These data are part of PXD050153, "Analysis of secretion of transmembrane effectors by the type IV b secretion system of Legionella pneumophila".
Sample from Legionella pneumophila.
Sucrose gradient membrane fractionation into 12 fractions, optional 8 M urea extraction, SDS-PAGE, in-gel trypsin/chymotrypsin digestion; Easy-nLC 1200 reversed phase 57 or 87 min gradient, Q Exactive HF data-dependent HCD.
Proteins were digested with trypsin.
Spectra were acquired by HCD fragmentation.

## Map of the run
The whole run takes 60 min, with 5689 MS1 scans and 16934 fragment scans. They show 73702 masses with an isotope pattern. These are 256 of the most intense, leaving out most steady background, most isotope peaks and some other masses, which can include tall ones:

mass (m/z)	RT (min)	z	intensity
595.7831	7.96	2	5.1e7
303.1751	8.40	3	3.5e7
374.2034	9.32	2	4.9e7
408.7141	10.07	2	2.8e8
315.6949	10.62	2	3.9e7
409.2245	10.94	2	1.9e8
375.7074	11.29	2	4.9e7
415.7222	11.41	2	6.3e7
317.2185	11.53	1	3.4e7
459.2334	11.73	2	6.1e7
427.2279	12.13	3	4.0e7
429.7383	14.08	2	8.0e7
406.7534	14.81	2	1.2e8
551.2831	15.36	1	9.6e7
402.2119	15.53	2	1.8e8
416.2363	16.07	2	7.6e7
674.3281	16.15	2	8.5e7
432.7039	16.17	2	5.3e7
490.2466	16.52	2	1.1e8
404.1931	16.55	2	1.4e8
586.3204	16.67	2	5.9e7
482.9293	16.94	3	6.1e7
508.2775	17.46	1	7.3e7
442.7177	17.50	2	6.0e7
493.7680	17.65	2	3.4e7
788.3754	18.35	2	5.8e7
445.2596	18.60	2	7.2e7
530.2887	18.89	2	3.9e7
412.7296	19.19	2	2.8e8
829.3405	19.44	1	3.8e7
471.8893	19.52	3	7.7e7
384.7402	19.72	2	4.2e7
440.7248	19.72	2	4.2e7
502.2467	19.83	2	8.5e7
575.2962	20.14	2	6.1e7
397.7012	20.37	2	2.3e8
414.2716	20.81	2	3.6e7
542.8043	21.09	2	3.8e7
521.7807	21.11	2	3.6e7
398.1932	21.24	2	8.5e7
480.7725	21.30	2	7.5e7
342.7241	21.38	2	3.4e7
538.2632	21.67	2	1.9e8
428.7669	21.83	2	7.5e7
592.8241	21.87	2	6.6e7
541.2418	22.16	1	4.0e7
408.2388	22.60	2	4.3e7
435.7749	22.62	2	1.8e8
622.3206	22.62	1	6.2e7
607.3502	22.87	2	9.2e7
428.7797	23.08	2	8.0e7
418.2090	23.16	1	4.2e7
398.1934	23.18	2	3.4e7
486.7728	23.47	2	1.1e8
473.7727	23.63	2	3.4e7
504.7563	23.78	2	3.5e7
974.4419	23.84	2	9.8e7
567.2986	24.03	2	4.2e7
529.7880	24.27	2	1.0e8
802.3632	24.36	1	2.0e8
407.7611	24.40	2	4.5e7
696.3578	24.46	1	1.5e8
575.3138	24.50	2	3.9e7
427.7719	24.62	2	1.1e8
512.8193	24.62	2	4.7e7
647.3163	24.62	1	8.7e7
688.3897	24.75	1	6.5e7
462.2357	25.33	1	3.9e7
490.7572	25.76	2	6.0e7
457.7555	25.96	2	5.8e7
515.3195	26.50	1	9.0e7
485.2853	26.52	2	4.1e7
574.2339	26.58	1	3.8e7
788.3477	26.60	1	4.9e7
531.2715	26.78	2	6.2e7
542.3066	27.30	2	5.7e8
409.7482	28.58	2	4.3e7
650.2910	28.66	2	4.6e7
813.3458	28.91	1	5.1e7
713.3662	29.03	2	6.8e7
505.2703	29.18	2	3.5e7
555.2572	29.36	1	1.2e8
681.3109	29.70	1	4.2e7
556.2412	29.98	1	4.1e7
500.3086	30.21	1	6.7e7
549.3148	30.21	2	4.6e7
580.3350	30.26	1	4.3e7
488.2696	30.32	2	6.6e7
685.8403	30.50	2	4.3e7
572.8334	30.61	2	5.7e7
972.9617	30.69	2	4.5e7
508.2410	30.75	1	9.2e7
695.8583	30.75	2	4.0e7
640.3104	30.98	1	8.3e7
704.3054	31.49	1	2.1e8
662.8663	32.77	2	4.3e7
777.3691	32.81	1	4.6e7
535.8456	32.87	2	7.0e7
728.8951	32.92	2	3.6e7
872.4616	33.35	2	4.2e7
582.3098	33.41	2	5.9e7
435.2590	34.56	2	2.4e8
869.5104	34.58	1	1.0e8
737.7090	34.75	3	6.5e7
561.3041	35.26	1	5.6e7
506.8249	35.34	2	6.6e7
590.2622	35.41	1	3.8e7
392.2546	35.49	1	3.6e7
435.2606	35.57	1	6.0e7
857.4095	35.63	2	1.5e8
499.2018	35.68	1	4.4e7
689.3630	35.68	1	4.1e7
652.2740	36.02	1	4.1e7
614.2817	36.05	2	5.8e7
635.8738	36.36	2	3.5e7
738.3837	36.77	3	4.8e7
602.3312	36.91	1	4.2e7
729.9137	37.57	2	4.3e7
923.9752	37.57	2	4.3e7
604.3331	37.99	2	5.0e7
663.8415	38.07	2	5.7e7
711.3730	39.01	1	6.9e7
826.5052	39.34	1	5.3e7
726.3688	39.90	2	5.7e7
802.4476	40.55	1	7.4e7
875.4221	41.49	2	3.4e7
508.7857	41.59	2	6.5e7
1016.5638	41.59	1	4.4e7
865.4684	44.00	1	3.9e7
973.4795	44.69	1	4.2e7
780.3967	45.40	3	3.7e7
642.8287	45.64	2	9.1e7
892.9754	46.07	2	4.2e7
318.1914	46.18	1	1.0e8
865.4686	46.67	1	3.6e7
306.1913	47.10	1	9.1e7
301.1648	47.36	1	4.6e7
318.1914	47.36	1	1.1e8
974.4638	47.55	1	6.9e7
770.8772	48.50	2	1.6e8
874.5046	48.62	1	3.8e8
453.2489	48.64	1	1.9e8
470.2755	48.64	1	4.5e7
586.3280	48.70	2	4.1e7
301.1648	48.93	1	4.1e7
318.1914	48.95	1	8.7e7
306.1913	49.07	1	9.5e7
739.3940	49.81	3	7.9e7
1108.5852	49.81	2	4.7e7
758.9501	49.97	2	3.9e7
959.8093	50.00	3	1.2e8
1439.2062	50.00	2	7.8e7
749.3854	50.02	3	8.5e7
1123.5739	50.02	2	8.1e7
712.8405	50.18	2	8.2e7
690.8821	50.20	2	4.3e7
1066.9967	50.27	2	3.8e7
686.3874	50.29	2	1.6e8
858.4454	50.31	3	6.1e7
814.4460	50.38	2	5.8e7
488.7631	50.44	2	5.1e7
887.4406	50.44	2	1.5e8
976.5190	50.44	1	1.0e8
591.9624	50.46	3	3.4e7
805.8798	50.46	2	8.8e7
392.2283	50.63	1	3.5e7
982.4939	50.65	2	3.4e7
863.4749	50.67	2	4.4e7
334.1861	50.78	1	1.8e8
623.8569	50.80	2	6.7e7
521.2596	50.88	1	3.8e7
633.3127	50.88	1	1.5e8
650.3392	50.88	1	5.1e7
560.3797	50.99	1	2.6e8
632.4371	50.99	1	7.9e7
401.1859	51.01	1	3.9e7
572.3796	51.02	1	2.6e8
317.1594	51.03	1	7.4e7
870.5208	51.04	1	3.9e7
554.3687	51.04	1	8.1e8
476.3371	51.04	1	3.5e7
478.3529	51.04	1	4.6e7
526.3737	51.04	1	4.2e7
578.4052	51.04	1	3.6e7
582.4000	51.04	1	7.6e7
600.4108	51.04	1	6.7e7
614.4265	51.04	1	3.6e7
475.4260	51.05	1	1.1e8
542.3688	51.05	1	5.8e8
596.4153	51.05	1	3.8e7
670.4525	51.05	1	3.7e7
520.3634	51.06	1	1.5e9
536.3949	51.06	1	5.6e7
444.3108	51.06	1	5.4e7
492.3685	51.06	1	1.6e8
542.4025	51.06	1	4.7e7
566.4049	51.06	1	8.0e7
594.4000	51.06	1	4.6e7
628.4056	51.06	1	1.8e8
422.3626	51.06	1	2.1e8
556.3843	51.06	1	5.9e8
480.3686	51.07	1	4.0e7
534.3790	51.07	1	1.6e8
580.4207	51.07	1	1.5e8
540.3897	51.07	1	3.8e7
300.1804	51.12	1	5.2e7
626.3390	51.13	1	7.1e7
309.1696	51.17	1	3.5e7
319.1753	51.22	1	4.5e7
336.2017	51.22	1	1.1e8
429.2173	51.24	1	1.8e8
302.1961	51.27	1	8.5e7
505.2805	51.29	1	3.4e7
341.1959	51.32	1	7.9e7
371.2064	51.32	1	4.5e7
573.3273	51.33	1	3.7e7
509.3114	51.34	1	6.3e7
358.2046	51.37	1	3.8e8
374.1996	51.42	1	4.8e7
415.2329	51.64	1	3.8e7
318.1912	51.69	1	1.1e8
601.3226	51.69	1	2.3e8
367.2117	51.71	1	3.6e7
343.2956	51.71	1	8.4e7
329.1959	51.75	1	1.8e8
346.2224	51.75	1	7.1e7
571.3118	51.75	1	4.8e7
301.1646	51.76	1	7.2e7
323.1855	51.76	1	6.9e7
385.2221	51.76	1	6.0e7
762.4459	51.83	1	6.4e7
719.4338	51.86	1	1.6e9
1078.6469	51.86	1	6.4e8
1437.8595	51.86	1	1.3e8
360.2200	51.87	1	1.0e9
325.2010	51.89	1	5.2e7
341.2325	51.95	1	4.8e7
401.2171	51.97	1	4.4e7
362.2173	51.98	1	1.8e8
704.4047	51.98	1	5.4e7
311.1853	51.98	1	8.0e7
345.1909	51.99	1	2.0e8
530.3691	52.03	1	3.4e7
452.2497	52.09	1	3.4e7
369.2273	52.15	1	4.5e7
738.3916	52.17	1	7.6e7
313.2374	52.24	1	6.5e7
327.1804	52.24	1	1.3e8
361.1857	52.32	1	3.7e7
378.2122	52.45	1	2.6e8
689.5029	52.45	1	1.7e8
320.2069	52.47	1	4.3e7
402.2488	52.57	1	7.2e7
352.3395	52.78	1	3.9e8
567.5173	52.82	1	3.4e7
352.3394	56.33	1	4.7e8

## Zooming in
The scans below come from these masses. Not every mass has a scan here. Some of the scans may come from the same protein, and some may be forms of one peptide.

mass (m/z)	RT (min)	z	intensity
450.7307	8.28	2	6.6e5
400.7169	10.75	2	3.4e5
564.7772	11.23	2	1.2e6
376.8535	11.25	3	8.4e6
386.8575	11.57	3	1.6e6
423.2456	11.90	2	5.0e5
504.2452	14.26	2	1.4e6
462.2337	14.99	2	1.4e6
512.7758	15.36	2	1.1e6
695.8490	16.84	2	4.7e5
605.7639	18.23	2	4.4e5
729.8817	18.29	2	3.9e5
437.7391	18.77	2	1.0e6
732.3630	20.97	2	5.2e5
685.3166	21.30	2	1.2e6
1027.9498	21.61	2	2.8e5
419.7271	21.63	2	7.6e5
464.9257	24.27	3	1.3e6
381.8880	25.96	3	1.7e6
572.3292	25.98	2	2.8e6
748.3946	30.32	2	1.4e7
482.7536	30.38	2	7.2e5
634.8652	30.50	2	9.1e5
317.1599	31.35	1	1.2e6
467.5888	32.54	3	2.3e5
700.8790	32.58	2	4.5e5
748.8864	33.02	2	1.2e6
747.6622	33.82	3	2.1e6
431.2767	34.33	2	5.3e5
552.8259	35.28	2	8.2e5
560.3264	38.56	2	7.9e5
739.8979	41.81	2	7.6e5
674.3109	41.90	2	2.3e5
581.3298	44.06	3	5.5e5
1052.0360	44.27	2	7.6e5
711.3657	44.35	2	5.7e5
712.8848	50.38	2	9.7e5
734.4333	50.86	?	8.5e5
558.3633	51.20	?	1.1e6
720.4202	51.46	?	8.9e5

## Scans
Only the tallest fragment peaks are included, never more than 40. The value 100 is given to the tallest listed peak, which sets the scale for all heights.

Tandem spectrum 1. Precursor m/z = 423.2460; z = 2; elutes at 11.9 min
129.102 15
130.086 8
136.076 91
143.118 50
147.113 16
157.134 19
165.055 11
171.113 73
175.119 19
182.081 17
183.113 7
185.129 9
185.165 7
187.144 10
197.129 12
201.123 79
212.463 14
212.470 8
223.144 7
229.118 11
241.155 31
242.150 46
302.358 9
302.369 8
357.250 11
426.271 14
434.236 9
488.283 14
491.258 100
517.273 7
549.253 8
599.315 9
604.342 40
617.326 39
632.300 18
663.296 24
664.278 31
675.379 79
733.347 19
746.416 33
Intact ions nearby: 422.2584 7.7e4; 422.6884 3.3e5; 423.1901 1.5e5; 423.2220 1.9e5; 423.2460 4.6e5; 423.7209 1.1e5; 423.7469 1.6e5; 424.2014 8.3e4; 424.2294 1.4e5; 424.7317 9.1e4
Labelled peaks:
175.119,y1 +R
434.236,y4 +TAS
491.258,y5 +G
604.342,y6 +L
675.379,y7 +A
746.416,y8 +A
171.113,b2 +VA
242.150,b3 +A
143.118,a2
157.134,int. AL-CO
185.129,int. AL
Best hit: VAALGTASR (99%)
Source protein: P-type Zn(2+) transporter (cadA1, Q8RNN5)

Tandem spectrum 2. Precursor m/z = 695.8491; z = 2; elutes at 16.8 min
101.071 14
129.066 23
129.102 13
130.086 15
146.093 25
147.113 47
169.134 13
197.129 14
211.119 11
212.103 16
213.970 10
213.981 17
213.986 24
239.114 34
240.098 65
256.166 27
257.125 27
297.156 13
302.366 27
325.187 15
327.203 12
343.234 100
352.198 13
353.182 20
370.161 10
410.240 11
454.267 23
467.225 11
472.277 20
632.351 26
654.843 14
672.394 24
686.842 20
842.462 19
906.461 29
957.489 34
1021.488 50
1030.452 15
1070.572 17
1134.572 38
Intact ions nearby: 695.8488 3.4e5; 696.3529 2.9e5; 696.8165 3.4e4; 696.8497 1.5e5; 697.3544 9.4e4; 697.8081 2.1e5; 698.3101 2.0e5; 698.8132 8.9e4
Labelled peaks:
147.113,y1 +K
343.234,y3 +PV
472.277,y4 +E
672.394,y6 +TV
906.461,y8 +SM[Oxidation]
1021.488,y9 +D
1134.572,y10 +L
257.125,b2 +QQ
129.102,y1-H2O
130.086,y1-NH3
454.267,y4-H2O
842.462,y8-CH4SO
957.489,y9-CH4SO
1070.572,y10-CH4SO
239.114,b2-H2O
240.098,b2-NH3
352.198,b3-H2O
353.182,b3-NH3
467.225,b4-H2O
1030.452,b9-H2O
101.071,a1
686.842,precursor-H2O^2+
169.134,int. PV-CO
197.129,int. PV
Best hit: QQLDSM[Oxidation]TVEPVK (50%); or QQIDSM[Oxidation]TVEPVK (50%)
Leucine and isoleucine cannot be told apart here.
Source protein: DNA repair protein RadA (kaiC_3, A0A378K6U5)

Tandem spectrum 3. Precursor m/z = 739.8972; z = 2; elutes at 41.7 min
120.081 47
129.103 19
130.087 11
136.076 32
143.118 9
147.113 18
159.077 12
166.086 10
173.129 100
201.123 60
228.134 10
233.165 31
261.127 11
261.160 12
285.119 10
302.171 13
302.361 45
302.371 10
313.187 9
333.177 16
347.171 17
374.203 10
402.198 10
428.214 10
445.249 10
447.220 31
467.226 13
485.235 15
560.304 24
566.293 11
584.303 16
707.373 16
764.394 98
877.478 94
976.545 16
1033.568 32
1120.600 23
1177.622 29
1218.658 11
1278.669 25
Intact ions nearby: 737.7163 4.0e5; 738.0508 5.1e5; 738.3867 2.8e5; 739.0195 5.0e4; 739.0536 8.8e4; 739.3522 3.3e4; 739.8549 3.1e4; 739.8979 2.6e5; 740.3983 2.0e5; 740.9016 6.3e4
Labelled peaks:
147.113,y1 +K
333.177,y3 +GE
447.220,y4 +N
560.304,y5 +I
707.373,y6 +F
764.394,y7 +G
877.478,y8 +L
976.545,y9 +V
1033.568,y10 +G
1120.600,y11 +S
1177.622,y12 +G
1278.669,y13 +T
201.123,b2 +SL
302.171,b3 +T
129.103,y1-H2O
130.087,y1-NH3
428.214,b5-H2O
485.235,b6-H2O
584.303,b7-H2O
173.129,a2
159.077,int. TG
228.134,int. IN
233.165,int. FI-CO
261.160,int. FI
120.081,Imm-F
Best hit: SLTGSGVLGFINGEK (99%)
Source protein: P-type Zn(2+) transporter (cadA1, Q8RNN5)

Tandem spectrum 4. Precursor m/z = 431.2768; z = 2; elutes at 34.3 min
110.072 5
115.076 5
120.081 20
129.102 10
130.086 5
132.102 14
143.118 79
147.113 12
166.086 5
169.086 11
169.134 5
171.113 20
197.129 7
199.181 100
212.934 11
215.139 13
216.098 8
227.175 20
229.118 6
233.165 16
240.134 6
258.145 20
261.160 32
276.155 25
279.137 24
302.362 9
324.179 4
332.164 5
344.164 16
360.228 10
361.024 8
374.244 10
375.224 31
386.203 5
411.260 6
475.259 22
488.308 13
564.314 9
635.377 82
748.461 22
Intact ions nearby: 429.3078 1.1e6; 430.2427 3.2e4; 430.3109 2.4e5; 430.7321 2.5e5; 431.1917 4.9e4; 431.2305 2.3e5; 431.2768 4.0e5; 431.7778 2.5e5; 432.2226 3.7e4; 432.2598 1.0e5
Labelled peaks:
147.113,y1 +K
276.155,y2 +E
375.224,y3 +V
488.308,y4 +L
635.377,y5 +F
748.461,y6 +I
227.175,b2 +II
374.244,b3 +F
129.102,y1-H2O
130.086,y1-NH3
258.145,y2-H2O
199.181,a2
229.118,int. VE
233.165,int. IF-CO
261.160,int. IF
360.228,int. FLV
120.081,Imm-F
Best hit: IIFLVEK (99%)
Source protein: P-type Zn(2+) transporter (cadA1, Q8RNN5)

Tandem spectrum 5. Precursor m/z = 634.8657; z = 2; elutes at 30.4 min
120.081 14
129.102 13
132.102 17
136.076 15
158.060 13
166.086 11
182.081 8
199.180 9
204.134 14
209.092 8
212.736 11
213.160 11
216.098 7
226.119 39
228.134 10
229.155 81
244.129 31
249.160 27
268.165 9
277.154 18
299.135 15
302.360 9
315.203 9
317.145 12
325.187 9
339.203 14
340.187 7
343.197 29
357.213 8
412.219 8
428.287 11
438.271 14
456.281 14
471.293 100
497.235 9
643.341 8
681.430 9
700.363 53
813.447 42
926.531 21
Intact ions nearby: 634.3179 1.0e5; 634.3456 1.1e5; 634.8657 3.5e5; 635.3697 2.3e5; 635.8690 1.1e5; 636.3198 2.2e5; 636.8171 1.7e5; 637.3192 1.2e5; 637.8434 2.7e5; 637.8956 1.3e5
Labelled peaks:
204.134,y2 +GK
471.293,y5 +PGI
643.341,y7 +GD
700.363,y8 +G
813.447,y9 +I
926.531,y10 +L
244.129,b3 +GSV
343.197,b4 +V
456.281,b5 +L
129.102,y1-H2O
357.213,y4-NH3
226.119,b3-H2O
325.187,b4-H2O
438.271,b5-H2O
315.203,a4
428.287,a5
213.160,int. VL
228.134,int. IGG
268.165,int. PGI
Best hit: GSVVLIGGDPGIGK (99%)
Source protein: DNA repair protein RadA (kaiC_3, A0A378K6U5)

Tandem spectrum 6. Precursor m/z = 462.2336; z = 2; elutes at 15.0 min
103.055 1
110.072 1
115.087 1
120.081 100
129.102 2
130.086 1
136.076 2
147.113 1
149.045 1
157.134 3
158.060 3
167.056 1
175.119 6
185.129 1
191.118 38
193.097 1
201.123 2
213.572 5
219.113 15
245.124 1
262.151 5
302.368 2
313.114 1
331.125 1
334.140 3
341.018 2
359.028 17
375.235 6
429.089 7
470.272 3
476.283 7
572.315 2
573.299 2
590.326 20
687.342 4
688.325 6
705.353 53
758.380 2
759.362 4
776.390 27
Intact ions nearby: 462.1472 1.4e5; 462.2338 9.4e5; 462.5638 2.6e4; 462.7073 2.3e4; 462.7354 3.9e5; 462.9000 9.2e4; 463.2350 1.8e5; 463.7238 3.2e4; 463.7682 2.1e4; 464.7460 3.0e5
Labelled peaks:
175.119,y1 +R
262.151,y2 +S
375.235,y3 +L
476.283,y4 +T
590.326,y5 +N
705.353,y6 +D
776.390,y7 +A
219.113,b2 +FA
334.140,b3 +D
245.124,y2-NH3
572.315,y5-H2O
573.299,y5-NH3
687.342,y6-H2O
688.325,y6-NH3
758.380,y7-H2O
759.362,y7-NH3
191.118,a2
201.123,int. LS
313.114,int. DNT-H2O
331.125,int. DNT
120.081,Imm-F
Best hit: FADNTLSR (99%)
Source protein: P-type Zn(2+) transporter (cadA1, Q8RNN5)

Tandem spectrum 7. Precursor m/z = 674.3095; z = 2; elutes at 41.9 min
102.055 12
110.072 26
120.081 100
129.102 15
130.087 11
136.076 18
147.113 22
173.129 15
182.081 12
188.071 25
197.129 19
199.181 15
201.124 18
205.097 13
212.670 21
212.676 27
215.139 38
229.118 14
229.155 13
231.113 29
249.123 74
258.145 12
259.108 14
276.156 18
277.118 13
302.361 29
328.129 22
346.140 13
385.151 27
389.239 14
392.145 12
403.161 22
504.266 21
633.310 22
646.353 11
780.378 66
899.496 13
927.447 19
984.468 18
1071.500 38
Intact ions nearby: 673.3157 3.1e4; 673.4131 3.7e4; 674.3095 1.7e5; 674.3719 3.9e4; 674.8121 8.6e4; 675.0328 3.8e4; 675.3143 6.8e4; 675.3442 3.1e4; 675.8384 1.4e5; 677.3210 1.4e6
Labelled peaks:
147.113,y1 +K
276.156,y2 +E
389.239,y3 +I
504.266,y4 +D
633.310,y5 +E
780.378,y6 +F
927.447,y7 +F
984.468,y8 +G
1071.500,y9 +S
277.118,b2 +EF
129.102,y1-H2O
130.087,y1-NH3
258.145,y2-H2O
259.108,b2-H2O
346.140,b3-H2O
403.161,b4-H2O
102.055,a1
249.123,a2
201.124,int. DI-CO
205.097,int. GF
229.118,int. DI
392.145,int. FED
120.081,Imm-F
Best hit: EFSGFFEDIEK (99%)
Source protein: Lpg2527 family Dot/Icm T4SS effector (C3927_12730, A0AAN5PCW8)

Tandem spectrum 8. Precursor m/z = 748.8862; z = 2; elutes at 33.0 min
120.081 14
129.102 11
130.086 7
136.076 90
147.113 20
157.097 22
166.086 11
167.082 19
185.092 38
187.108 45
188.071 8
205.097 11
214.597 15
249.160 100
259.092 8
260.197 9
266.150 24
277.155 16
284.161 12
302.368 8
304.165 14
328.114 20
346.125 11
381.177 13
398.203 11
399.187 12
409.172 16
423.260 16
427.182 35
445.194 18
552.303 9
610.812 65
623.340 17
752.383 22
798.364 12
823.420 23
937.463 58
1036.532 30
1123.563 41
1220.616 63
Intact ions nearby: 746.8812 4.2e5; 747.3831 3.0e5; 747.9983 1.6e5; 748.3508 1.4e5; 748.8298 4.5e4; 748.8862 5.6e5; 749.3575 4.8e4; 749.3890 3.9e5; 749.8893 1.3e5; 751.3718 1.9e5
Labelled peaks:
147.113,y1 +K
260.197,y2 +L
423.260,y3 +Y
552.303,y4 +E
623.340,y5 +A
752.383,y6 +Q[Deamidated]
823.420,y7 +A
937.463,y8 +N
1036.532,y9 +V
1123.563,y10 +S
1220.616,y11 +P
610.812,y11^2+
277.155,b2 +YL
129.102,y1-H2O
130.086,y1-NH3
249.160,a2
157.097,int. PS-CO
167.082,int. PS-H2O
185.092,int. PS
187.108,int. SV
266.150,int. PSV-H2O
284.161,int. PSV
398.203,int. PSVN
136.076,Imm-Y
Best hit: YLPSVNAQ[Deamidated]AEYLK (99%)
Source protein: Peptidoglycan-associated lipoprotein (pal, P26493)

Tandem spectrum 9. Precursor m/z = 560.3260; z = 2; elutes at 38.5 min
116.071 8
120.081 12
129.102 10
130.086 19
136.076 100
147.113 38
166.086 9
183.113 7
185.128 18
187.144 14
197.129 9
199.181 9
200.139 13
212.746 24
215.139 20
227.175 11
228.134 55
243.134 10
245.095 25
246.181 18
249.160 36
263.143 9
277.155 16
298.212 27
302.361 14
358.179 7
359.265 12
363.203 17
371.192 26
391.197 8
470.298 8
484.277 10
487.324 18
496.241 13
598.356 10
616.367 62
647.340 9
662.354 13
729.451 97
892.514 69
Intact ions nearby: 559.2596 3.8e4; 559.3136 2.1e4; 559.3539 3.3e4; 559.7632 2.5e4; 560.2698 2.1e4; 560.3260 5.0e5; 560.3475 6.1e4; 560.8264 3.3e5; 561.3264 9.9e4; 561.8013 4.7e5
Labelled peaks:
147.113,y1 +K
246.181,y2 +V
359.265,y3 +L
487.324,y4 +Q
616.367,y5 +E
729.451,y6 +L
892.514,y7 +Y
228.134,b3 +GGL
391.197,b4 +Y
129.102,y1-H2O
130.086,y1-NH3
470.298,y4-NH3
598.356,y5-H2O
200.139,a3
363.203,a4
215.139,int. LE-CO
243.134,int. LE
249.160,int. LY-CO
277.155,int. LY
371.192,int. LEQ
484.277,int. LEQL
136.076,Imm-Y
Best hit: GGLYLEQLVK (99%)
Source protein: P-type Zn(2+) transporter (cadA1, Q8RNN5)

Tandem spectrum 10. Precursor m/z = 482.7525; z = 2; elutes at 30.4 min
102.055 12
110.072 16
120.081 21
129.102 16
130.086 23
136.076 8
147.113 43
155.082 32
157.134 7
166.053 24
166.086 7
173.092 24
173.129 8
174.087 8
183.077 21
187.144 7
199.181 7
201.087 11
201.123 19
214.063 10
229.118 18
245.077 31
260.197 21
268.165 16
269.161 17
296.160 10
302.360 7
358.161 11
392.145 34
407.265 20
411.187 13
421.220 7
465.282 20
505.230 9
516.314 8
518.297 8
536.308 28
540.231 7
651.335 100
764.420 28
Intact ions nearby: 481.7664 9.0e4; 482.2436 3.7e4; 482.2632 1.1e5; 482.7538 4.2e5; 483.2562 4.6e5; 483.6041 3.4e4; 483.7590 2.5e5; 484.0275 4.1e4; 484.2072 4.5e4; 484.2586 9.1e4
Labelled peaks:
147.113,y1 +K
260.197,y2 +I
407.265,y3 +F
536.308,y4 +E
651.335,y5 +D
764.420,y6 +I
201.087,b2 +EA
129.102,y1-H2O
130.086,y1-NH3
518.297,y4-H2O
183.077,b2-H2O
296.160,b3-H2O
411.187,b4-H2O
540.231,b5-H2O
102.055,a1
173.092,a2
201.123,int. ID-CO
229.118,int. ID
245.077,int. DE
358.161,int. IDE
392.145,int. DEF
505.230,int. IDEF
120.081,Imm-F
Best hit: EAIDEFIK (99%)
Source protein: P-type Zn(2+) transporter (cadA1, Q8RNN5)

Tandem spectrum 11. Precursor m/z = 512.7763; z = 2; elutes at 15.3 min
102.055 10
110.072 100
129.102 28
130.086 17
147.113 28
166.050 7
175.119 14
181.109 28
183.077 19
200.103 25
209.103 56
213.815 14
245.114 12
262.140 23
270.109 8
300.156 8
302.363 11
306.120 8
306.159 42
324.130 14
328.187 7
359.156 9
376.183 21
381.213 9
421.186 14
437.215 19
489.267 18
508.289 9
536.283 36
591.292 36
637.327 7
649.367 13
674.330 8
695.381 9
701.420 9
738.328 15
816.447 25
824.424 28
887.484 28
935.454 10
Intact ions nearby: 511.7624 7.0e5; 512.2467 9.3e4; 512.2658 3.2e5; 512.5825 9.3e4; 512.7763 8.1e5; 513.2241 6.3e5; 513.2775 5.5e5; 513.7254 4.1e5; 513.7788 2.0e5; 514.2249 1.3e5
Labelled peaks:
147.113,y1 +K
262.140,y2 +D
376.183,y3 +N
489.267,y4 +L
701.420,y6 +LV
816.447,y7 +D
887.484,y8 +A
209.103,b2 +HA
324.130,b3 +D
437.215,b4 +L
536.283,b5 +V
649.367,b6 +L
129.102,y1-H2O
130.086,y1-NH3
245.114,y2-NH3
359.156,y3-NH3
306.120,b3-H2O
181.109,a2
508.289,a5
300.156,int. ADL
328.187,int. DLV
110.072,Imm-H
Best hit: HADLVLNDK (99%)
Source protein: Fimbrial biogenesis and twitching motility protein PilF (lpg1546, Q5ZV94)

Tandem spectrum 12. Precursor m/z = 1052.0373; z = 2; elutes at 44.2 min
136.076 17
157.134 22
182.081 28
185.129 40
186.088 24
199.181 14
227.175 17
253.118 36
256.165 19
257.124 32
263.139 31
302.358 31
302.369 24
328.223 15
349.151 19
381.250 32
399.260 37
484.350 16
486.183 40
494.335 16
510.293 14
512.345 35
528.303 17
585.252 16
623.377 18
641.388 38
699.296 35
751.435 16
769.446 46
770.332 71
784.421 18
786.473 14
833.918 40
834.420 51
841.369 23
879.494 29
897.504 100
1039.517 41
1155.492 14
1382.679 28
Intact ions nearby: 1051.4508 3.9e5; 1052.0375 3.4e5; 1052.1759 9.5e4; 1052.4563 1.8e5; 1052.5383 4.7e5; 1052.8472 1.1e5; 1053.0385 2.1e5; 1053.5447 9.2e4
Labelled peaks:
182.081,y1 +Y
253.118,y2 +A
227.175,b2 +LL
328.223,b3 +T
399.260,b4 +A
512.345,b5 +L
641.388,b6 +E
769.446,b7 +Q
897.504,b8 +Q
1382.679,b13
381.250,b4-H2O
494.335,b5-H2O
623.377,b6-H2O
751.435,b7-H2O
879.494,b8-H2O
199.181,a2
484.350,a5
157.134,int. AL-CO
185.129,int. AL
186.088,int. NA
256.165,int. AAL
257.124,int. QQ
486.183,int. PDSAD
585.252,int. PDSADV
136.076,Imm-Y
Best hit: LLTALEQQPDSADVNAALAY (99%)
Source protein: Fimbrial biogenesis and twitching motility protein PilF (lpg1546, Q5ZV94)

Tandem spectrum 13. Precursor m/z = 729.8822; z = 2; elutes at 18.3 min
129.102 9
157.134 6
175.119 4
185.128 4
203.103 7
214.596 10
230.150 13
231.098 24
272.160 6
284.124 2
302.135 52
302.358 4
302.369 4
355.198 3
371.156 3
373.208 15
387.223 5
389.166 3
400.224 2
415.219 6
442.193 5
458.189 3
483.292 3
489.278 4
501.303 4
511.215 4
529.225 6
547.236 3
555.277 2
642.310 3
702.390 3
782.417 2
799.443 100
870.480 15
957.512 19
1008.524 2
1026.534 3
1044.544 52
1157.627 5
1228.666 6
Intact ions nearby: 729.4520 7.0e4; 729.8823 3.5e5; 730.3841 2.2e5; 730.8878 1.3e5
Labelled peaks:
175.119,y1 +R
489.278,y4 +SQV
702.390,y7 +GGV
799.443,y8 +P
400.224,y8^2+
870.480,y9 +A
957.512,y10 +S
1044.544,y11 +S
1157.627,y12 +I
1228.666,y13 +A
231.098,b2 +TE
302.135,b3 +A
415.219,b4 +I
782.417,y8-NH3
1026.534,y11-H2O
284.124,b3-H2O
642.310,b7-H2O
203.103,a2
387.223,a4
157.134,int. AI-CO
185.128,int. AI
272.160,int. AIS
Best hit: TEAISSAPGGVSQVR (99%)
Source protein: DNA repair protein RadA (kaiC_3, A0A378K6U5)

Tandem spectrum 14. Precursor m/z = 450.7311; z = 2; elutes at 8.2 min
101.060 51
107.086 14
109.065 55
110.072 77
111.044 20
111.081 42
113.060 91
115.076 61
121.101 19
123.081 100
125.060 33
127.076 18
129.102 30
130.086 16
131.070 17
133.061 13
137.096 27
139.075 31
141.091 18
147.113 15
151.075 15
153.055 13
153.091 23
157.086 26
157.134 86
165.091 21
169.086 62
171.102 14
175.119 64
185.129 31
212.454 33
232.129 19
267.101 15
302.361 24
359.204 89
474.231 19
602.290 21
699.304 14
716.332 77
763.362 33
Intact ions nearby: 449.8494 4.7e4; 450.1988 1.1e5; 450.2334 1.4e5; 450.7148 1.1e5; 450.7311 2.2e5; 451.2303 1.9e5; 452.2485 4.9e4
Labelled peaks:
175.119,y1 +R
359.204,y3 +PS
474.231,y4 +D
602.290,y5 +Q
716.332,y6 +N
185.129,b2 +AL
699.304,y6-NH3
157.134,a2
Best hit: ALNQDPSR (99%)
Source protein: Fimbrial biogenesis and twitching motility protein PilF (lpg1546, Q5ZV94)

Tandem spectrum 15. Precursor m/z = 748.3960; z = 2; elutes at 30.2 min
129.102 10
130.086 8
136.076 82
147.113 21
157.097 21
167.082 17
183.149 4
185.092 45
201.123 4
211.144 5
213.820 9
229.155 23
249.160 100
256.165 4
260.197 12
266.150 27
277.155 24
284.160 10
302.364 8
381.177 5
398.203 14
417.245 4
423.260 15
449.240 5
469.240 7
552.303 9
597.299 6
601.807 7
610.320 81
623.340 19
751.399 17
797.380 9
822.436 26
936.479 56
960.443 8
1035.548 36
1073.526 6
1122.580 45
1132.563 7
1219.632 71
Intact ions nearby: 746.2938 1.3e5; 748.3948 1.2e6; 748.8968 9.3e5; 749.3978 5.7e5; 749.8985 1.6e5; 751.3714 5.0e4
Relative to scan 8, this peptide measures about 0.98 Da lighter. The peaks in common include that scan's b2, y1, y2, y3, y4 and y5. Shifted by that mass: scan 8's y6 to 751.399, y7 to 822.436, y8 to 936.479, y9 to 1035.548, y10 to 1122.580.
Labelled peaks:
147.113,y1 +K
260.197,y2 +L
423.260,y3 +Y
552.303,y4 +E
623.340,y5 +A
751.399,y6 +Q
822.436,y7 +A
936.479,y8 +N
1035.548,y9 +V
1122.580,y10 +S
1219.632,y11 +P
610.320,y11^2+
277.155,b2 +YL
1073.526,b10
129.102,y1-H2O
130.086,y1-NH3
601.807,y11-NH3^2+
249.160,a2
157.097,int. PS-CO
167.082,int. PS-H2O
183.149,int. LP-CO
185.092,int. PS
211.144,int. LP
266.150,int. PSV-H2O
284.160,int. PSV
398.203,int. PSVN
469.240,int. PSVNA
597.299,int. PSVNAQ
136.076,Imm-Y
Best hit: YLPSVNAQAEYLK (99%)
Source protein: Peptidoglycan-associated lipoprotein (pal, P26493)

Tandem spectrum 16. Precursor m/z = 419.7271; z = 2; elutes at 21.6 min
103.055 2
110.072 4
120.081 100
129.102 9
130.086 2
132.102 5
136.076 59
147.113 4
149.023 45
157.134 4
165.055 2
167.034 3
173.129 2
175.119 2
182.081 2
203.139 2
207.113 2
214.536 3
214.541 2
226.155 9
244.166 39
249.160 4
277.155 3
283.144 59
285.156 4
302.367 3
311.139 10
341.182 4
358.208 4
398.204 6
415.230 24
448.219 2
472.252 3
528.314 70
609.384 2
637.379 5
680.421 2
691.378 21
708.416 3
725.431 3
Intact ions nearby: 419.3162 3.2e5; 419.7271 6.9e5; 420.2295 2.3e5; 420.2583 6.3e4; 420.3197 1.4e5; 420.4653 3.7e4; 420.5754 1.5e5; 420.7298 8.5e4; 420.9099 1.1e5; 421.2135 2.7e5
Labelled peaks:
147.113,y1 +K
244.166,y2 +P
358.208,y3 +N
415.230,y4 +G
528.314,y5 +I
691.378,y6 +Y
311.139,b2 +FY
129.102,y1-H2O
130.086,y1-NH3
226.155,y2-H2O
341.182,y3-NH3
398.204,y4-NH3
283.144,a2
249.160,int. YI-CO
277.155,int. YI
285.156,int. IGN
448.219,int. YIGN
120.081,Imm-F
136.076,Imm-Y
Best hit: FYIGNPK (99%)
Source protein: P-type Zn(2+) transporter (cadA1, Q8RNN5)

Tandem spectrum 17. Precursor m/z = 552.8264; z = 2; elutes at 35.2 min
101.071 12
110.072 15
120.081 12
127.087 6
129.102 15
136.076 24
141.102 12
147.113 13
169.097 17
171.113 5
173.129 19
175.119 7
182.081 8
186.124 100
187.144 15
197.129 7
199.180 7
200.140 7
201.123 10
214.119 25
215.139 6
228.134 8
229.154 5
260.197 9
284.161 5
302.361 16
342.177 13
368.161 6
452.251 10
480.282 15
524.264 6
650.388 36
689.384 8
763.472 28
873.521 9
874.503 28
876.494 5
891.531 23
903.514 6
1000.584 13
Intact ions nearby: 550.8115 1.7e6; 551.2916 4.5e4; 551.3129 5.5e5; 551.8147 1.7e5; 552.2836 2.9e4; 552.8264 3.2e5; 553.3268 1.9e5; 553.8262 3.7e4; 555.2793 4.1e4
Labelled peaks:
147.113,y1 +K
260.197,y2 +L
480.282,y4 +GY
650.388,y6 +GL
763.472,y7 +L
891.531,y8 +Q
214.119,b2 +NV
342.177,b3 +Q
129.102,y1-H2O
874.503,y8-NH3
186.124,a2
171.113,int. LG
200.140,int. VQ-CO
228.134,int. VQ
101.071,Imm-Q
136.076,Imm-Y
Best hit: NVQLGLGYLK (99%)
Source protein: Fimbrial biogenesis and twitching motility protein PilF (lpg1546, Q5ZV94)

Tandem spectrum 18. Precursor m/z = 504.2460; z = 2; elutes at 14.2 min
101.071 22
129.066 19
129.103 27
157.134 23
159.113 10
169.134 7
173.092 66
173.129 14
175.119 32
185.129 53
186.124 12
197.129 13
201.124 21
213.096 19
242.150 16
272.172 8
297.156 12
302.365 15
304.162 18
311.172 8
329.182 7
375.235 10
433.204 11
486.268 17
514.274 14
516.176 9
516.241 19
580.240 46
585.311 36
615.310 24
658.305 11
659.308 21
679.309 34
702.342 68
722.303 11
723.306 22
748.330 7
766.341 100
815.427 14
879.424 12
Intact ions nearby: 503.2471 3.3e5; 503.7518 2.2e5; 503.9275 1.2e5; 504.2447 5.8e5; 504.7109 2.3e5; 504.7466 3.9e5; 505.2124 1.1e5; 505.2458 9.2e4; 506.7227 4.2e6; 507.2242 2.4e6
Labelled peaks:
175.119,y1 +R
304.162,y2 +E
433.204,y3 +E
580.240,y4 +M[Oxidation]
679.309,y5 +V
766.341,y6 +S
879.424,y7 +L
129.066,b2 +GA
242.150,b3 +L
329.182,b4 +S
516.241,y4-CH4SO
615.310,y5-CH4SO
702.342,y6-CH4SO
748.330,y6-H2O
815.427,y7-CH4SO
311.172,b4-H2O
101.071,a2
Best hit: GALSVM[Oxidation]EER (99%)
Source protein: Small ribosomal subunit protein uS7 (rpsG, Q5ZYP7)

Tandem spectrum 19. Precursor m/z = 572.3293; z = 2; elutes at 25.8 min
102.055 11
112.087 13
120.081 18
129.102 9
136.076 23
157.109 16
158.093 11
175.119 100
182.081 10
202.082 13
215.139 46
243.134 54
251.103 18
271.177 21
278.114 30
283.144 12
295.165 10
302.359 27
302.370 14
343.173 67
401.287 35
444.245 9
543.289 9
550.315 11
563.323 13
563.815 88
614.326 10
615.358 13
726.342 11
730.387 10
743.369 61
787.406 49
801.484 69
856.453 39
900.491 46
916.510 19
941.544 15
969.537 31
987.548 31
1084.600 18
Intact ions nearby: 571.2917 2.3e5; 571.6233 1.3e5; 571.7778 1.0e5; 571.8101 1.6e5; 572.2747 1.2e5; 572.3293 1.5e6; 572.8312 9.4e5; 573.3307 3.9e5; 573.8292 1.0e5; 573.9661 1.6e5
Labelled peaks:
175.119,y1 +R
401.287,y3 +IL
801.484,y7
916.510,y8 +D
987.548,y9 +A
343.173,b3 +RAD
543.289,b5 +TV
614.326,b6 +A
743.369,b7 +E
856.453,b8 +I
969.537,b9 +L
157.109,y1-H2O
158.093,y1-NH3
271.177,y2-NH3
726.342,b7-NH3
941.544,a9
563.323,precursor-H2O^2+
563.815,precursor-NH3^2+
215.139,int. EI-CO
243.134,int. EI
102.055,Imm-E
112.087,Imm-R-NH3
Best hit: RADTVAEILR (99%)
Source protein: Peptidoglycan-associated lipoprotein (pal, P26493)

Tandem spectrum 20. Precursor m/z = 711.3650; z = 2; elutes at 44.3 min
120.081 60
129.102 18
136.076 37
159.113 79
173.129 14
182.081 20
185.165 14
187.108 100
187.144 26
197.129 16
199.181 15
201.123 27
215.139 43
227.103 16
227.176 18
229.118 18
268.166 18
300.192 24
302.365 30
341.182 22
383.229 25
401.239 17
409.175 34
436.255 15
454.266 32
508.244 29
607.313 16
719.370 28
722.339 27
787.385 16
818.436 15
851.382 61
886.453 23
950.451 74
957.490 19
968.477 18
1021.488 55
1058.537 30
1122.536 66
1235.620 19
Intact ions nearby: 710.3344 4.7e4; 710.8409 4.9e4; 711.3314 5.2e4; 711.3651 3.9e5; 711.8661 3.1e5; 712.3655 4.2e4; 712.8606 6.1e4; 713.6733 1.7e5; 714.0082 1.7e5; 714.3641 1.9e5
Labelled peaks:
409.175,y3 +M[Oxidation]DK
508.244,y4 +V
607.313,y5 +V
722.339,y6 +D
851.382,y7 +E
950.451,y8 +V
1021.488,y9 +A
1122.536,y10 +T
1235.620,y11 +I
187.108,b2 +SV
300.192,b3 +I
401.239,b4 +T
129.102,y1-H2O
787.385,y7-CH4SO
886.453,y8-CH4SO
957.490,y9-CH4SO
1058.537,y10-CH4SO
383.229,b4-H2O
454.266,b5-H2O
159.113,a2
187.144,int. IT-CO
197.129,int. IT-H2O
201.123,int. VE-CO
215.139,int. IT
229.118,int. VE
Best hit: SVITAVEDVVM[Oxidation]DK (99%)
Source protein: DNA repair protein RadA (kaiC_3, A0A378K6U5)

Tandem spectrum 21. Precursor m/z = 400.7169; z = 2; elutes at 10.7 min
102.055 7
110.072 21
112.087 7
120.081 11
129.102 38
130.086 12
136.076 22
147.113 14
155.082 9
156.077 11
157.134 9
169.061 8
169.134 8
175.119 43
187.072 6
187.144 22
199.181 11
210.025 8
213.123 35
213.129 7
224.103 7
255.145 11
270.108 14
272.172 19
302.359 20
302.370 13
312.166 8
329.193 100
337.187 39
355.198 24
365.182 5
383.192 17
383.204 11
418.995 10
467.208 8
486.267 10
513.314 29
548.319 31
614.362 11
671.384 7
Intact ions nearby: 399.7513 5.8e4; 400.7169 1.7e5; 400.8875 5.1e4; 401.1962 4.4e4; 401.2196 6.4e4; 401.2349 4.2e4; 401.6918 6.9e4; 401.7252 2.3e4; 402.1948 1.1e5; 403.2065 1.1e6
Labelled peaks:
175.119,y1 +R
272.172,y2 +P
329.193,y3 +G
513.314,y5 +LA
614.362,y6 +T
671.384,y7 +G
187.072,b2 +EG
255.145,y2-NH3
312.166,y3-NH3
383.204,y4-NH3
169.061,b2-H2O
270.108,b3-H2O
383.192,b4-H2O
102.055,a1
155.082,int. GP
112.087,Imm-R-NH3
Best hit: EGTLAGPR (98%)
Source protein: DNA repair protein RadA (kaiC_3, A0A378K6U5)

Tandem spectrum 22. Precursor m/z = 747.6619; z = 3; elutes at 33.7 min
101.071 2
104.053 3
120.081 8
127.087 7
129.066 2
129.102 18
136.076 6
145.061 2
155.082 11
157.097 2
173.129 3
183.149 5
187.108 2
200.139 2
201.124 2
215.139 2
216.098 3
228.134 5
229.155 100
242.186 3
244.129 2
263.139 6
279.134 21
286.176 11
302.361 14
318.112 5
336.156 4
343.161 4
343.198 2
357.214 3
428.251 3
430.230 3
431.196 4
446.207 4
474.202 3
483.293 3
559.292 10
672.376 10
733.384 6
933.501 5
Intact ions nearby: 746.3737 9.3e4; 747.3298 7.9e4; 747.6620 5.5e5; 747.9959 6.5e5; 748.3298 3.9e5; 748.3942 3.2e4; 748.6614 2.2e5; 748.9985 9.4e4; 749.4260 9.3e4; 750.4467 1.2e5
Labelled peaks: none
Best hit: none found

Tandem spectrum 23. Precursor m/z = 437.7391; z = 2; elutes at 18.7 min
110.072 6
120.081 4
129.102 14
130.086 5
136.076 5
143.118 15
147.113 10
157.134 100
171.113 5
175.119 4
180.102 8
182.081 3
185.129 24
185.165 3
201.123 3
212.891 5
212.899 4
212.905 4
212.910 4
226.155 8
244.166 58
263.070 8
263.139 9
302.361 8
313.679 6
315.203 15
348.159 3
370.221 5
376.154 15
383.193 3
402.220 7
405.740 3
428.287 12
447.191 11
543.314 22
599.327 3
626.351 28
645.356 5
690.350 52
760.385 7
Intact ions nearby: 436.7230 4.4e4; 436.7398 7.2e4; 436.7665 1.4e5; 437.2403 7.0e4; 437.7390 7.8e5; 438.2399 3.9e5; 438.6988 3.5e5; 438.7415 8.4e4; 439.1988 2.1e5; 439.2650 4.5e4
Labelled peaks:
147.113,y1 +K
244.166,y2 +P
315.203,y3 +A
428.287,y4 +L
543.314,y5 +D
690.350,y6 +M[Oxidation]
402.220,y7^2+ +L
185.129,b2 +AL
447.191,b4 +M[Oxidation]D
129.102,y1-H2O
130.086,y1-NH3
226.155,y2-H2O
626.351,y6-CH4SO
370.221,y7-CH4SO^2+
383.193,b4-CH4SO
157.134,a2
405.740,precursor-CH4SO^2+
263.070,int. M[Oxidation]D
376.154,int. LM[Oxidation]D
Best hit: ALM[Oxidation]DLAPK (99%)
Source protein: P-type Zn(2+) transporter (cadA1, Q8RNN5)

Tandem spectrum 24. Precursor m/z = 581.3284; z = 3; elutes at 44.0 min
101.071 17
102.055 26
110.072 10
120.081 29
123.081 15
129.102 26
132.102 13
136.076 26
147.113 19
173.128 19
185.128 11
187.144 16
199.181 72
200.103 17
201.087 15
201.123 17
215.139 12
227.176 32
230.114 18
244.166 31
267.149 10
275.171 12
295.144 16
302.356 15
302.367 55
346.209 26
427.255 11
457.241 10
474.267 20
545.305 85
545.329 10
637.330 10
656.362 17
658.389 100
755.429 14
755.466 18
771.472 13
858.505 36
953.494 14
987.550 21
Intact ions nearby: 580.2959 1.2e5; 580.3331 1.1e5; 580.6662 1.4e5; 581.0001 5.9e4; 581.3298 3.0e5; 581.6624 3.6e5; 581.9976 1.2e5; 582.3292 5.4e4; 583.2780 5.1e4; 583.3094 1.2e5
Labelled peaks:
147.113,y1 +K
275.171,y2 +Q
346.209,y3 +A
474.267,y4 +Q
545.305,y5 +A
658.389,y6 +I
771.472,y7 +I
858.505,y8 +S
987.550,y9 +E
227.176,b2 +LL
427.255,b4 +AE
656.362,b6 +TQ
755.429,b7 +V
129.102,y1-H2O
457.241,y4-NH3
953.494,b9-H2O
199.181,a2
173.128,int. SI-CO
185.128,int. LA
200.103,int. AQ
201.087,int. AE
201.123,int. SI
230.114,int. TQ
101.071,Imm-Q
102.055,Imm-E
Best hit: LLAETQVESIIAQAQK (99%)
Source protein: DNA repair protein RadA (kaiC_3, A0A378K6U5)

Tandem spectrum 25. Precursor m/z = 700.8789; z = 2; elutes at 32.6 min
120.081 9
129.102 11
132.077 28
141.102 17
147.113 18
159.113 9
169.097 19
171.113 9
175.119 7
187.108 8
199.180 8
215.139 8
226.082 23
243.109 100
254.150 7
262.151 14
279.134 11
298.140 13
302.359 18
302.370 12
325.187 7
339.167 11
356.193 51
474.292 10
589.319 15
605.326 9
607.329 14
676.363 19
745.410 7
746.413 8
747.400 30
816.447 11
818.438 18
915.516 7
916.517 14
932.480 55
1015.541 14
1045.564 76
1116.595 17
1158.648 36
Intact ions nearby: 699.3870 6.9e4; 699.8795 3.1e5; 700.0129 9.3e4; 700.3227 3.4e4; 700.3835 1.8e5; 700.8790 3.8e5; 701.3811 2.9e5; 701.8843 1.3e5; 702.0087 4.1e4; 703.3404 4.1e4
Labelled peaks:
175.119,y1 +R
262.151,y2 +S
605.326,y5 +TLE
676.363,y6 +A
747.400,y7 +A
818.438,y8 +A
932.480,y9 +N
1045.564,y10 +L
1158.648,y11 +I
243.109,b2 +NQ
356.193,b3 +I
226.082,b2-NH3
339.167,b3-NH3
215.139,int. TL
Best hit: NQILNAAATLESR (99%)
Source protein: P-type Zn(2+) transporter (cadA1, Q8RNN5)

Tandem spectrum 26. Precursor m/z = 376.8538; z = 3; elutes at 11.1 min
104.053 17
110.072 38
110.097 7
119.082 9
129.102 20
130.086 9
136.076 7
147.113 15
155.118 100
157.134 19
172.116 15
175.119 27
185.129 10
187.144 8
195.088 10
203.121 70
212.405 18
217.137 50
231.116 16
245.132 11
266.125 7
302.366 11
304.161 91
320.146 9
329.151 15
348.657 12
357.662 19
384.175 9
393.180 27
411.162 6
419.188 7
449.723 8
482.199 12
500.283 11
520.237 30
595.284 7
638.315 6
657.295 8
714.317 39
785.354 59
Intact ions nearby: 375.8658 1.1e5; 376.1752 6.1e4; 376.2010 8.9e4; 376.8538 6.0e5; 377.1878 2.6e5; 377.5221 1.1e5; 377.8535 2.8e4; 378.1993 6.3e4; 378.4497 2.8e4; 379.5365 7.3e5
Labelled peaks:
175.119,y1 +R
304.161,y2 +E
419.188,y3 +D
520.237,y4 +T
657.295,y5 +H
329.151,y5^2+
714.317,y6 +G
357.662,y6^2+
785.354,y7 +A
393.180,y7^2+
449.723,y8^2+ +I
231.116,b2 +VM
320.146,y5-H2O^2+
348.657,y6-H2O^2+
384.175,y7-H2O^2+
203.121,a2
157.134,int. IA-CO
185.129,int. IA
195.088,int. GH
217.137,int. MI-CO
245.132,int. MI
266.125,int. AGH
411.162,int. GHTD
104.053,Imm-M
110.072,Imm-H
Best hit: VMIAGHTDER (99%)
Source protein: Peptidoglycan-associated lipoprotein (pal, P26493)

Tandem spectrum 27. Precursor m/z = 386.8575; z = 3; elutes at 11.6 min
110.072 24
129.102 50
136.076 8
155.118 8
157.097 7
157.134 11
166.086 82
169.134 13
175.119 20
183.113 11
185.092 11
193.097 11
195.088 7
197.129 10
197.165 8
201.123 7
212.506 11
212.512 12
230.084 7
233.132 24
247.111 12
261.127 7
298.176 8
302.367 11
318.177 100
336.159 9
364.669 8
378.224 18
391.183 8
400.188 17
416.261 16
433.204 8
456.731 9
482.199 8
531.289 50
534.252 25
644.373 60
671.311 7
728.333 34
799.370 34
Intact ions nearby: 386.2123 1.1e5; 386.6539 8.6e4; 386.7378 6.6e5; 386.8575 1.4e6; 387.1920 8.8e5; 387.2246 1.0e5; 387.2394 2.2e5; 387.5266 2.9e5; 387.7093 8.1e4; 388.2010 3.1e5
Labelled peaks:
175.119,y1 +R
318.177,y2 +E[Methyl]
433.204,y3 +D
534.252,y4 +T
671.311,y5 +H
336.159,y5^2+
728.333,y6 +G
364.669,y6^2+
799.370,y7 +A
400.188,y7^2+
456.731,y8^2+ +I
247.111,b2 +VM[Oxidation]
391.183,y7-H2O^2+
183.113,b2-CH4SO
110.072,Imm-H
Best hit: VM[Oxidation]IAGHTDE[Methyl]R (90%)
Source protein: Peptidoglycan-associated lipoprotein (pal, P26493)

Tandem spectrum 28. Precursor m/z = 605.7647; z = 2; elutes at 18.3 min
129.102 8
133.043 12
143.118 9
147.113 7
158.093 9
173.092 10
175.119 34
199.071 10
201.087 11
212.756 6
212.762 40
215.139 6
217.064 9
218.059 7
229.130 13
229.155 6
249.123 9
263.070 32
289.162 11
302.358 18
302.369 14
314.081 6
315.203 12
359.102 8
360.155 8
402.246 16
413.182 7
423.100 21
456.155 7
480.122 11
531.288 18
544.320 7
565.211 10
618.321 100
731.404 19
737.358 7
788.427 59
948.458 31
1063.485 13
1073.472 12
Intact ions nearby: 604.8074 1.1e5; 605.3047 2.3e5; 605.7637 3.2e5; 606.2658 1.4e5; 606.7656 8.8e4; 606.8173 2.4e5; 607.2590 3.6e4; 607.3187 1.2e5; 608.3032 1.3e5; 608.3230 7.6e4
Labelled peaks:
175.119,y1 +R
289.162,y2 +N
402.246,y3 +L
531.288,y4 +E
618.321,y5 +S
731.404,y6 +I
788.427,y7 +G
948.458,y8 +C[Carbamidomethyl]
1063.485,y9 +D
263.070,b2 +M[Oxidation]D
423.100,b3 +C[Carbamidomethyl]
480.122,b4 +G
158.093,y1-NH3
199.071,b2-CH4SO
359.102,b3-CH4SO
218.059,int. C[Carbamidomethyl]G
133.043,Imm-C(cam)
Best hit: M[Oxidation]DC[Carbamidomethyl]GISELNR (99%)
Source protein: DNA repair protein RadA (kaiC_3, A0A378K6U5)

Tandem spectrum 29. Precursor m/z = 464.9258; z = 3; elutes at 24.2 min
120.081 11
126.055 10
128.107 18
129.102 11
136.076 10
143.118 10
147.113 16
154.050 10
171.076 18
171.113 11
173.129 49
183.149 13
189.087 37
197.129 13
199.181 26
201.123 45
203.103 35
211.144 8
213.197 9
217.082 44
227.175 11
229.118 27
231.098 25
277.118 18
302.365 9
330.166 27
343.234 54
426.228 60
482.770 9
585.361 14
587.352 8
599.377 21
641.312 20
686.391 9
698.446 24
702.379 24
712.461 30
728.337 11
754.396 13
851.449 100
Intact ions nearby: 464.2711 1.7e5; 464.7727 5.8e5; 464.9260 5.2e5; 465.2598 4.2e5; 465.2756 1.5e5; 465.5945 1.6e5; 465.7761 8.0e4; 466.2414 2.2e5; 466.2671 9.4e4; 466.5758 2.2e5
Labelled peaks:
641.312,y5
754.396,y6 +L
851.449,y7 +P
426.228,y7^2+
482.770,y8^2+ +I
201.123,b2 +VT
173.129,a2
330.166,int. TDI
Best hit: VTDIIPLNNHTR (90%)
Source protein: P-type Zn(2+) transporter (cadA1, Q8RNN5)

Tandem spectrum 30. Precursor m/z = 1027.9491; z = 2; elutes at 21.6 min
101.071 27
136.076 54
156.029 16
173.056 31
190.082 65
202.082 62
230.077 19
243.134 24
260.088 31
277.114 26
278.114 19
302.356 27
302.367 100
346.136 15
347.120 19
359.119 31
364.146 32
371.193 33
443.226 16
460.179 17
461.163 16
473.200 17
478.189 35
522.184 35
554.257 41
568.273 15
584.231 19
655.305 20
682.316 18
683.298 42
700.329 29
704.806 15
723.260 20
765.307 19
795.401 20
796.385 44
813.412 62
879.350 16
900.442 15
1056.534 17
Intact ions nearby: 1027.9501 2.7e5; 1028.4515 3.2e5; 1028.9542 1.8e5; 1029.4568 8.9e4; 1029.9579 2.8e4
Labelled peaks:
190.082,y2 +NG
277.114,y3 +S
364.146,y4 +S
478.189,y5 +N
243.134,b2 +LE
371.193,b3 +Q
700.329,b6 +TNN
813.412,b7 +I
900.442,b8 +S
1056.534,b10 +GV
173.056,y2-NH3
260.088,y3-NH3
346.136,y4-H2O
347.120,y4-NH3
460.179,y5-H2O
461.163,y5-NH3
568.273,b5-H2O
682.316,b6-H2O
683.298,b6-NH3
795.401,b7-H2O
796.385,b7-NH3
202.082,int. NS
230.077,int. ND
278.114,int. YN
359.119,int. NDE
443.226,int. TNNI
473.200,int. EQTN
522.184,int. NDEY
101.071,Imm-Q
136.076,Imm-Y
Best hit: LEQTNNISGVNDEYNSSNG (99%)
Source protein: Fimbrial biogenesis and twitching motility protein PilF (lpg1546, Q5ZV94)

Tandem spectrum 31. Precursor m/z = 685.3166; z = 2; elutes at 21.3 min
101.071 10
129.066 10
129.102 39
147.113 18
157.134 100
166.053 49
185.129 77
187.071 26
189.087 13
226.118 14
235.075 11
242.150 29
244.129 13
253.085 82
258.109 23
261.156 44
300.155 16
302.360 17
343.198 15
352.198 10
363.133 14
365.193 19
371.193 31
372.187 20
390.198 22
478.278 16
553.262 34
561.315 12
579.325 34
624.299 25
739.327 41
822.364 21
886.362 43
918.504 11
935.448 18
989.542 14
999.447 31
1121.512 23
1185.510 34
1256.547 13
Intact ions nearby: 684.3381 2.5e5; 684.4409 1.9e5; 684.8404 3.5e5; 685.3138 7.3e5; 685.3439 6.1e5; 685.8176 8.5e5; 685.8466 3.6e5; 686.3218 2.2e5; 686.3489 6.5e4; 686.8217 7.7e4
Labelled peaks:
147.113,y1 +K
261.156,y2 +N
390.198,y3 +E
553.262,y4 +Y
624.299,y5 +A
739.327,y6 +D
886.362,y7 +M[Oxidation]
999.447,y8 +L
1185.510,y10 +GE
1256.547,y11 +A
185.129,b2 +LA
242.150,b3 +G
371.193,b4 +E
129.102,y1-H2O
244.129,y2-NH3
372.187,y3-H2O
822.364,y7-CH4SO
935.448,y8-CH4SO
1121.512,y10-CH4SO
157.134,a2
343.198,a4
101.071,int. AG-CO
129.066,int. AG
187.071,int. GE
258.109,int. AGE
300.155,int. GEL
Best hit: LAGELM[Oxidation]DAYENK (90%)
Source protein: Small ribosomal subunit protein uS7 (rpsG, Q5ZYP7)

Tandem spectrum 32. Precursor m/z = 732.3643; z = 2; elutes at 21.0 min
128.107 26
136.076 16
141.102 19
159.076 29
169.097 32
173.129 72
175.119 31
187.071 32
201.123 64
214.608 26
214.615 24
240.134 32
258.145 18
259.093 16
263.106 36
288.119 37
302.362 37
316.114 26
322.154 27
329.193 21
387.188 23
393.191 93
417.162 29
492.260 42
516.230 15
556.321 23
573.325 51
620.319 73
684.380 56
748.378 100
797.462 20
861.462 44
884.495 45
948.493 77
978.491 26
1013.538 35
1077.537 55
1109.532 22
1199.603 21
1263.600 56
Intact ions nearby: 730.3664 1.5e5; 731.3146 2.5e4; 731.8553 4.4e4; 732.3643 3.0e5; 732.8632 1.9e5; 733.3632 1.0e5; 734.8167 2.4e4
Labelled peaks:
175.119,y1 +R
322.154,y2 +M[Oxidation]
393.191,y3 +A
492.260,y4 +V
620.319,y5 +Q
748.378,y6 +Q
861.462,y7 +L
948.493,y8 +S
1077.537,y9 +E
1263.600,y11 +GE
201.123,b2 +VT
258.145,b3 +G
387.188,b4 +E
516.230,b5 +E
329.193,y3-CH4SO
556.321,y5-CH4SO
684.380,y6-CH4SO
797.462,y7-CH4SO
884.495,y8-CH4SO
1013.538,y9-CH4SO
1199.603,y11-CH4SO
240.134,b3-H2O
173.129,a2
159.076,int. TG
187.071,int. GE
259.093,int. EE
288.119,int. TGE
316.114,int. GEE
417.162,int. TGEE
Best hit: VTGEESLQQVAM[Oxidation]R (99%)
Source protein: DNA repair protein RadA (kaiC_3, A0A378K6U5)

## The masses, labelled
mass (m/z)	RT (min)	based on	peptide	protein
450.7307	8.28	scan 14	ALNQDPSR	Fimbrial biogenesis and twitching motility protein PilF (Q5ZV94)
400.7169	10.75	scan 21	EGTLAGPR	DNA repair protein RadA (A0A378K6U5)
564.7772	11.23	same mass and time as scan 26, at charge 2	VMIAGHTDER	pal
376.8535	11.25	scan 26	VMIAGHTDER	pal
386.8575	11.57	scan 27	VM[Oxidation]IAGHTDE[Methyl]R	pal
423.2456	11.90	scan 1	VAALGTASR	cadA1
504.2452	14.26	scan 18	GALSVM[Oxidation]EER	rpsG
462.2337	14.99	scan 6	FADNTLSR	cadA1
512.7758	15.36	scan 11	HADLVLNDK	Fimbrial biogenesis and twitching motility protein PilF (Q5ZV94)
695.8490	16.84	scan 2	QQLDSM[Oxidation]TVEPVK (I or L uncertain)	DNA repair protein RadA (A0A378K6U5)
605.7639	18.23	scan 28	M[Oxidation]DC[Carbamidomethyl]GISELNR	DNA repair protein RadA (A0A378K6U5)
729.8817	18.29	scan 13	TEAISSAPGGVSQVR	DNA repair protein RadA (A0A378K6U5)
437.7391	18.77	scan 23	ALM[Oxidation]DLAPK	cadA1
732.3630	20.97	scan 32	VTGEESLQQVAM[Oxidation]R	DNA repair protein RadA (A0A378K6U5)
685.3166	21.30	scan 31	LAGELM[Oxidation]DAYENK	rpsG
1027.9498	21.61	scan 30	LEQTNNISGVNDEYNSSNG	Fimbrial biogenesis and twitching motility protein PilF (Q5ZV94)
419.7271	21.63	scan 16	FYIGNPK	cadA1
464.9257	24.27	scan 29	VTDIIPLNNHTR	cadA1
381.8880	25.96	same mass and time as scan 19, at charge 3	RADTVAEILR	pal
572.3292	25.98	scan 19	RADTVAEILR	pal
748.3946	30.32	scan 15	YLPSVNAQAEYLK	pal
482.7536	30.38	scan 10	EAIDEFIK	cadA1
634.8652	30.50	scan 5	GSVVLIGGDPGIGK	DNA repair protein RadA (A0A378K6U5)
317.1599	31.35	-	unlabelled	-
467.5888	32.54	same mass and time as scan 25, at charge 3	NQILNAAATLESR	cadA1
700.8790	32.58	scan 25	NQILNAAATLESR	cadA1
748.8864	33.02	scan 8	YLPSVNAQ[Deamidated]AEYLK	pal
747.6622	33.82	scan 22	unlabelled	-
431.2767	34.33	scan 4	IIFLVEK	cadA1
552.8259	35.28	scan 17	NVQLGLGYLK	Fimbrial biogenesis and twitching motility protein PilF (Q5ZV94)
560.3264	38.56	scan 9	GGLYLEQLVK	cadA1
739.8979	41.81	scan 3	SLTGSGVLGFINGEK	cadA1
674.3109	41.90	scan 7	EFSGFFEDIEK	Lpg2527 family Dot/Icm T4SS effector (A0AAN5PCW8)
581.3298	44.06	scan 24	LLAETQVESIIAQAQK	DNA repair protein RadA (A0A378K6U5)
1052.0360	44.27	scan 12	LLTALEQQPDSADVNAALAY	Fimbrial biogenesis and twitching motility protein PilF (Q5ZV94)
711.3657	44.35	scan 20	SVITAVEDVVM[Oxidation]DK	DNA repair protein RadA (A0A378K6U5)
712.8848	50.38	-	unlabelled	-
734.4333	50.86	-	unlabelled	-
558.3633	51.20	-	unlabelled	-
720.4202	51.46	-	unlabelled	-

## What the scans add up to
- Scans 1, 3, 4, 6, 9, 10, 16, 23, 25 and 29: 10 peptides of P-type Zn(2+) transporter (cadA1, Q8RNN5). These scans cover residues 66-73, 126-133, 217-231, 300-308, 315-324, 343-367 and 395-416 of its 635 residues.
- Scans 2, 5, 13, 20, 21, 24, 28 and 32: 8 peptides of DNA repair protein RadA (kaiC_3, A0A378K6U5). These scans cover residues 54-66, 70-79, 88-101, 121-133, 146-161, 177-191, 217-224 and 430-441 of its 450 residues.
- Scans 8, 15, 19, 26 and 27: 3 peptides of Peptidoglycan-associated lipoprotein (pal, P26493). These scans cover residues 83-95, 102-111 and 124-133 of its 176 residues.
- Scans 11, 12, 14, 17 and 30: 5 peptides of Fimbrial biogenesis and twitching motility protein PilF (lpg1546, Q5ZV94). These scans cover residues 44-53, 64-83, 171-178, 205-213 and 242-260 of its 260 residues.
- Scans 18 and 31: 2 peptides of Small ribosomal subunit protein uS7 (rpsG, Q5ZYP7). These scans cover residues 45-53 and 138-149 of its 175 residues.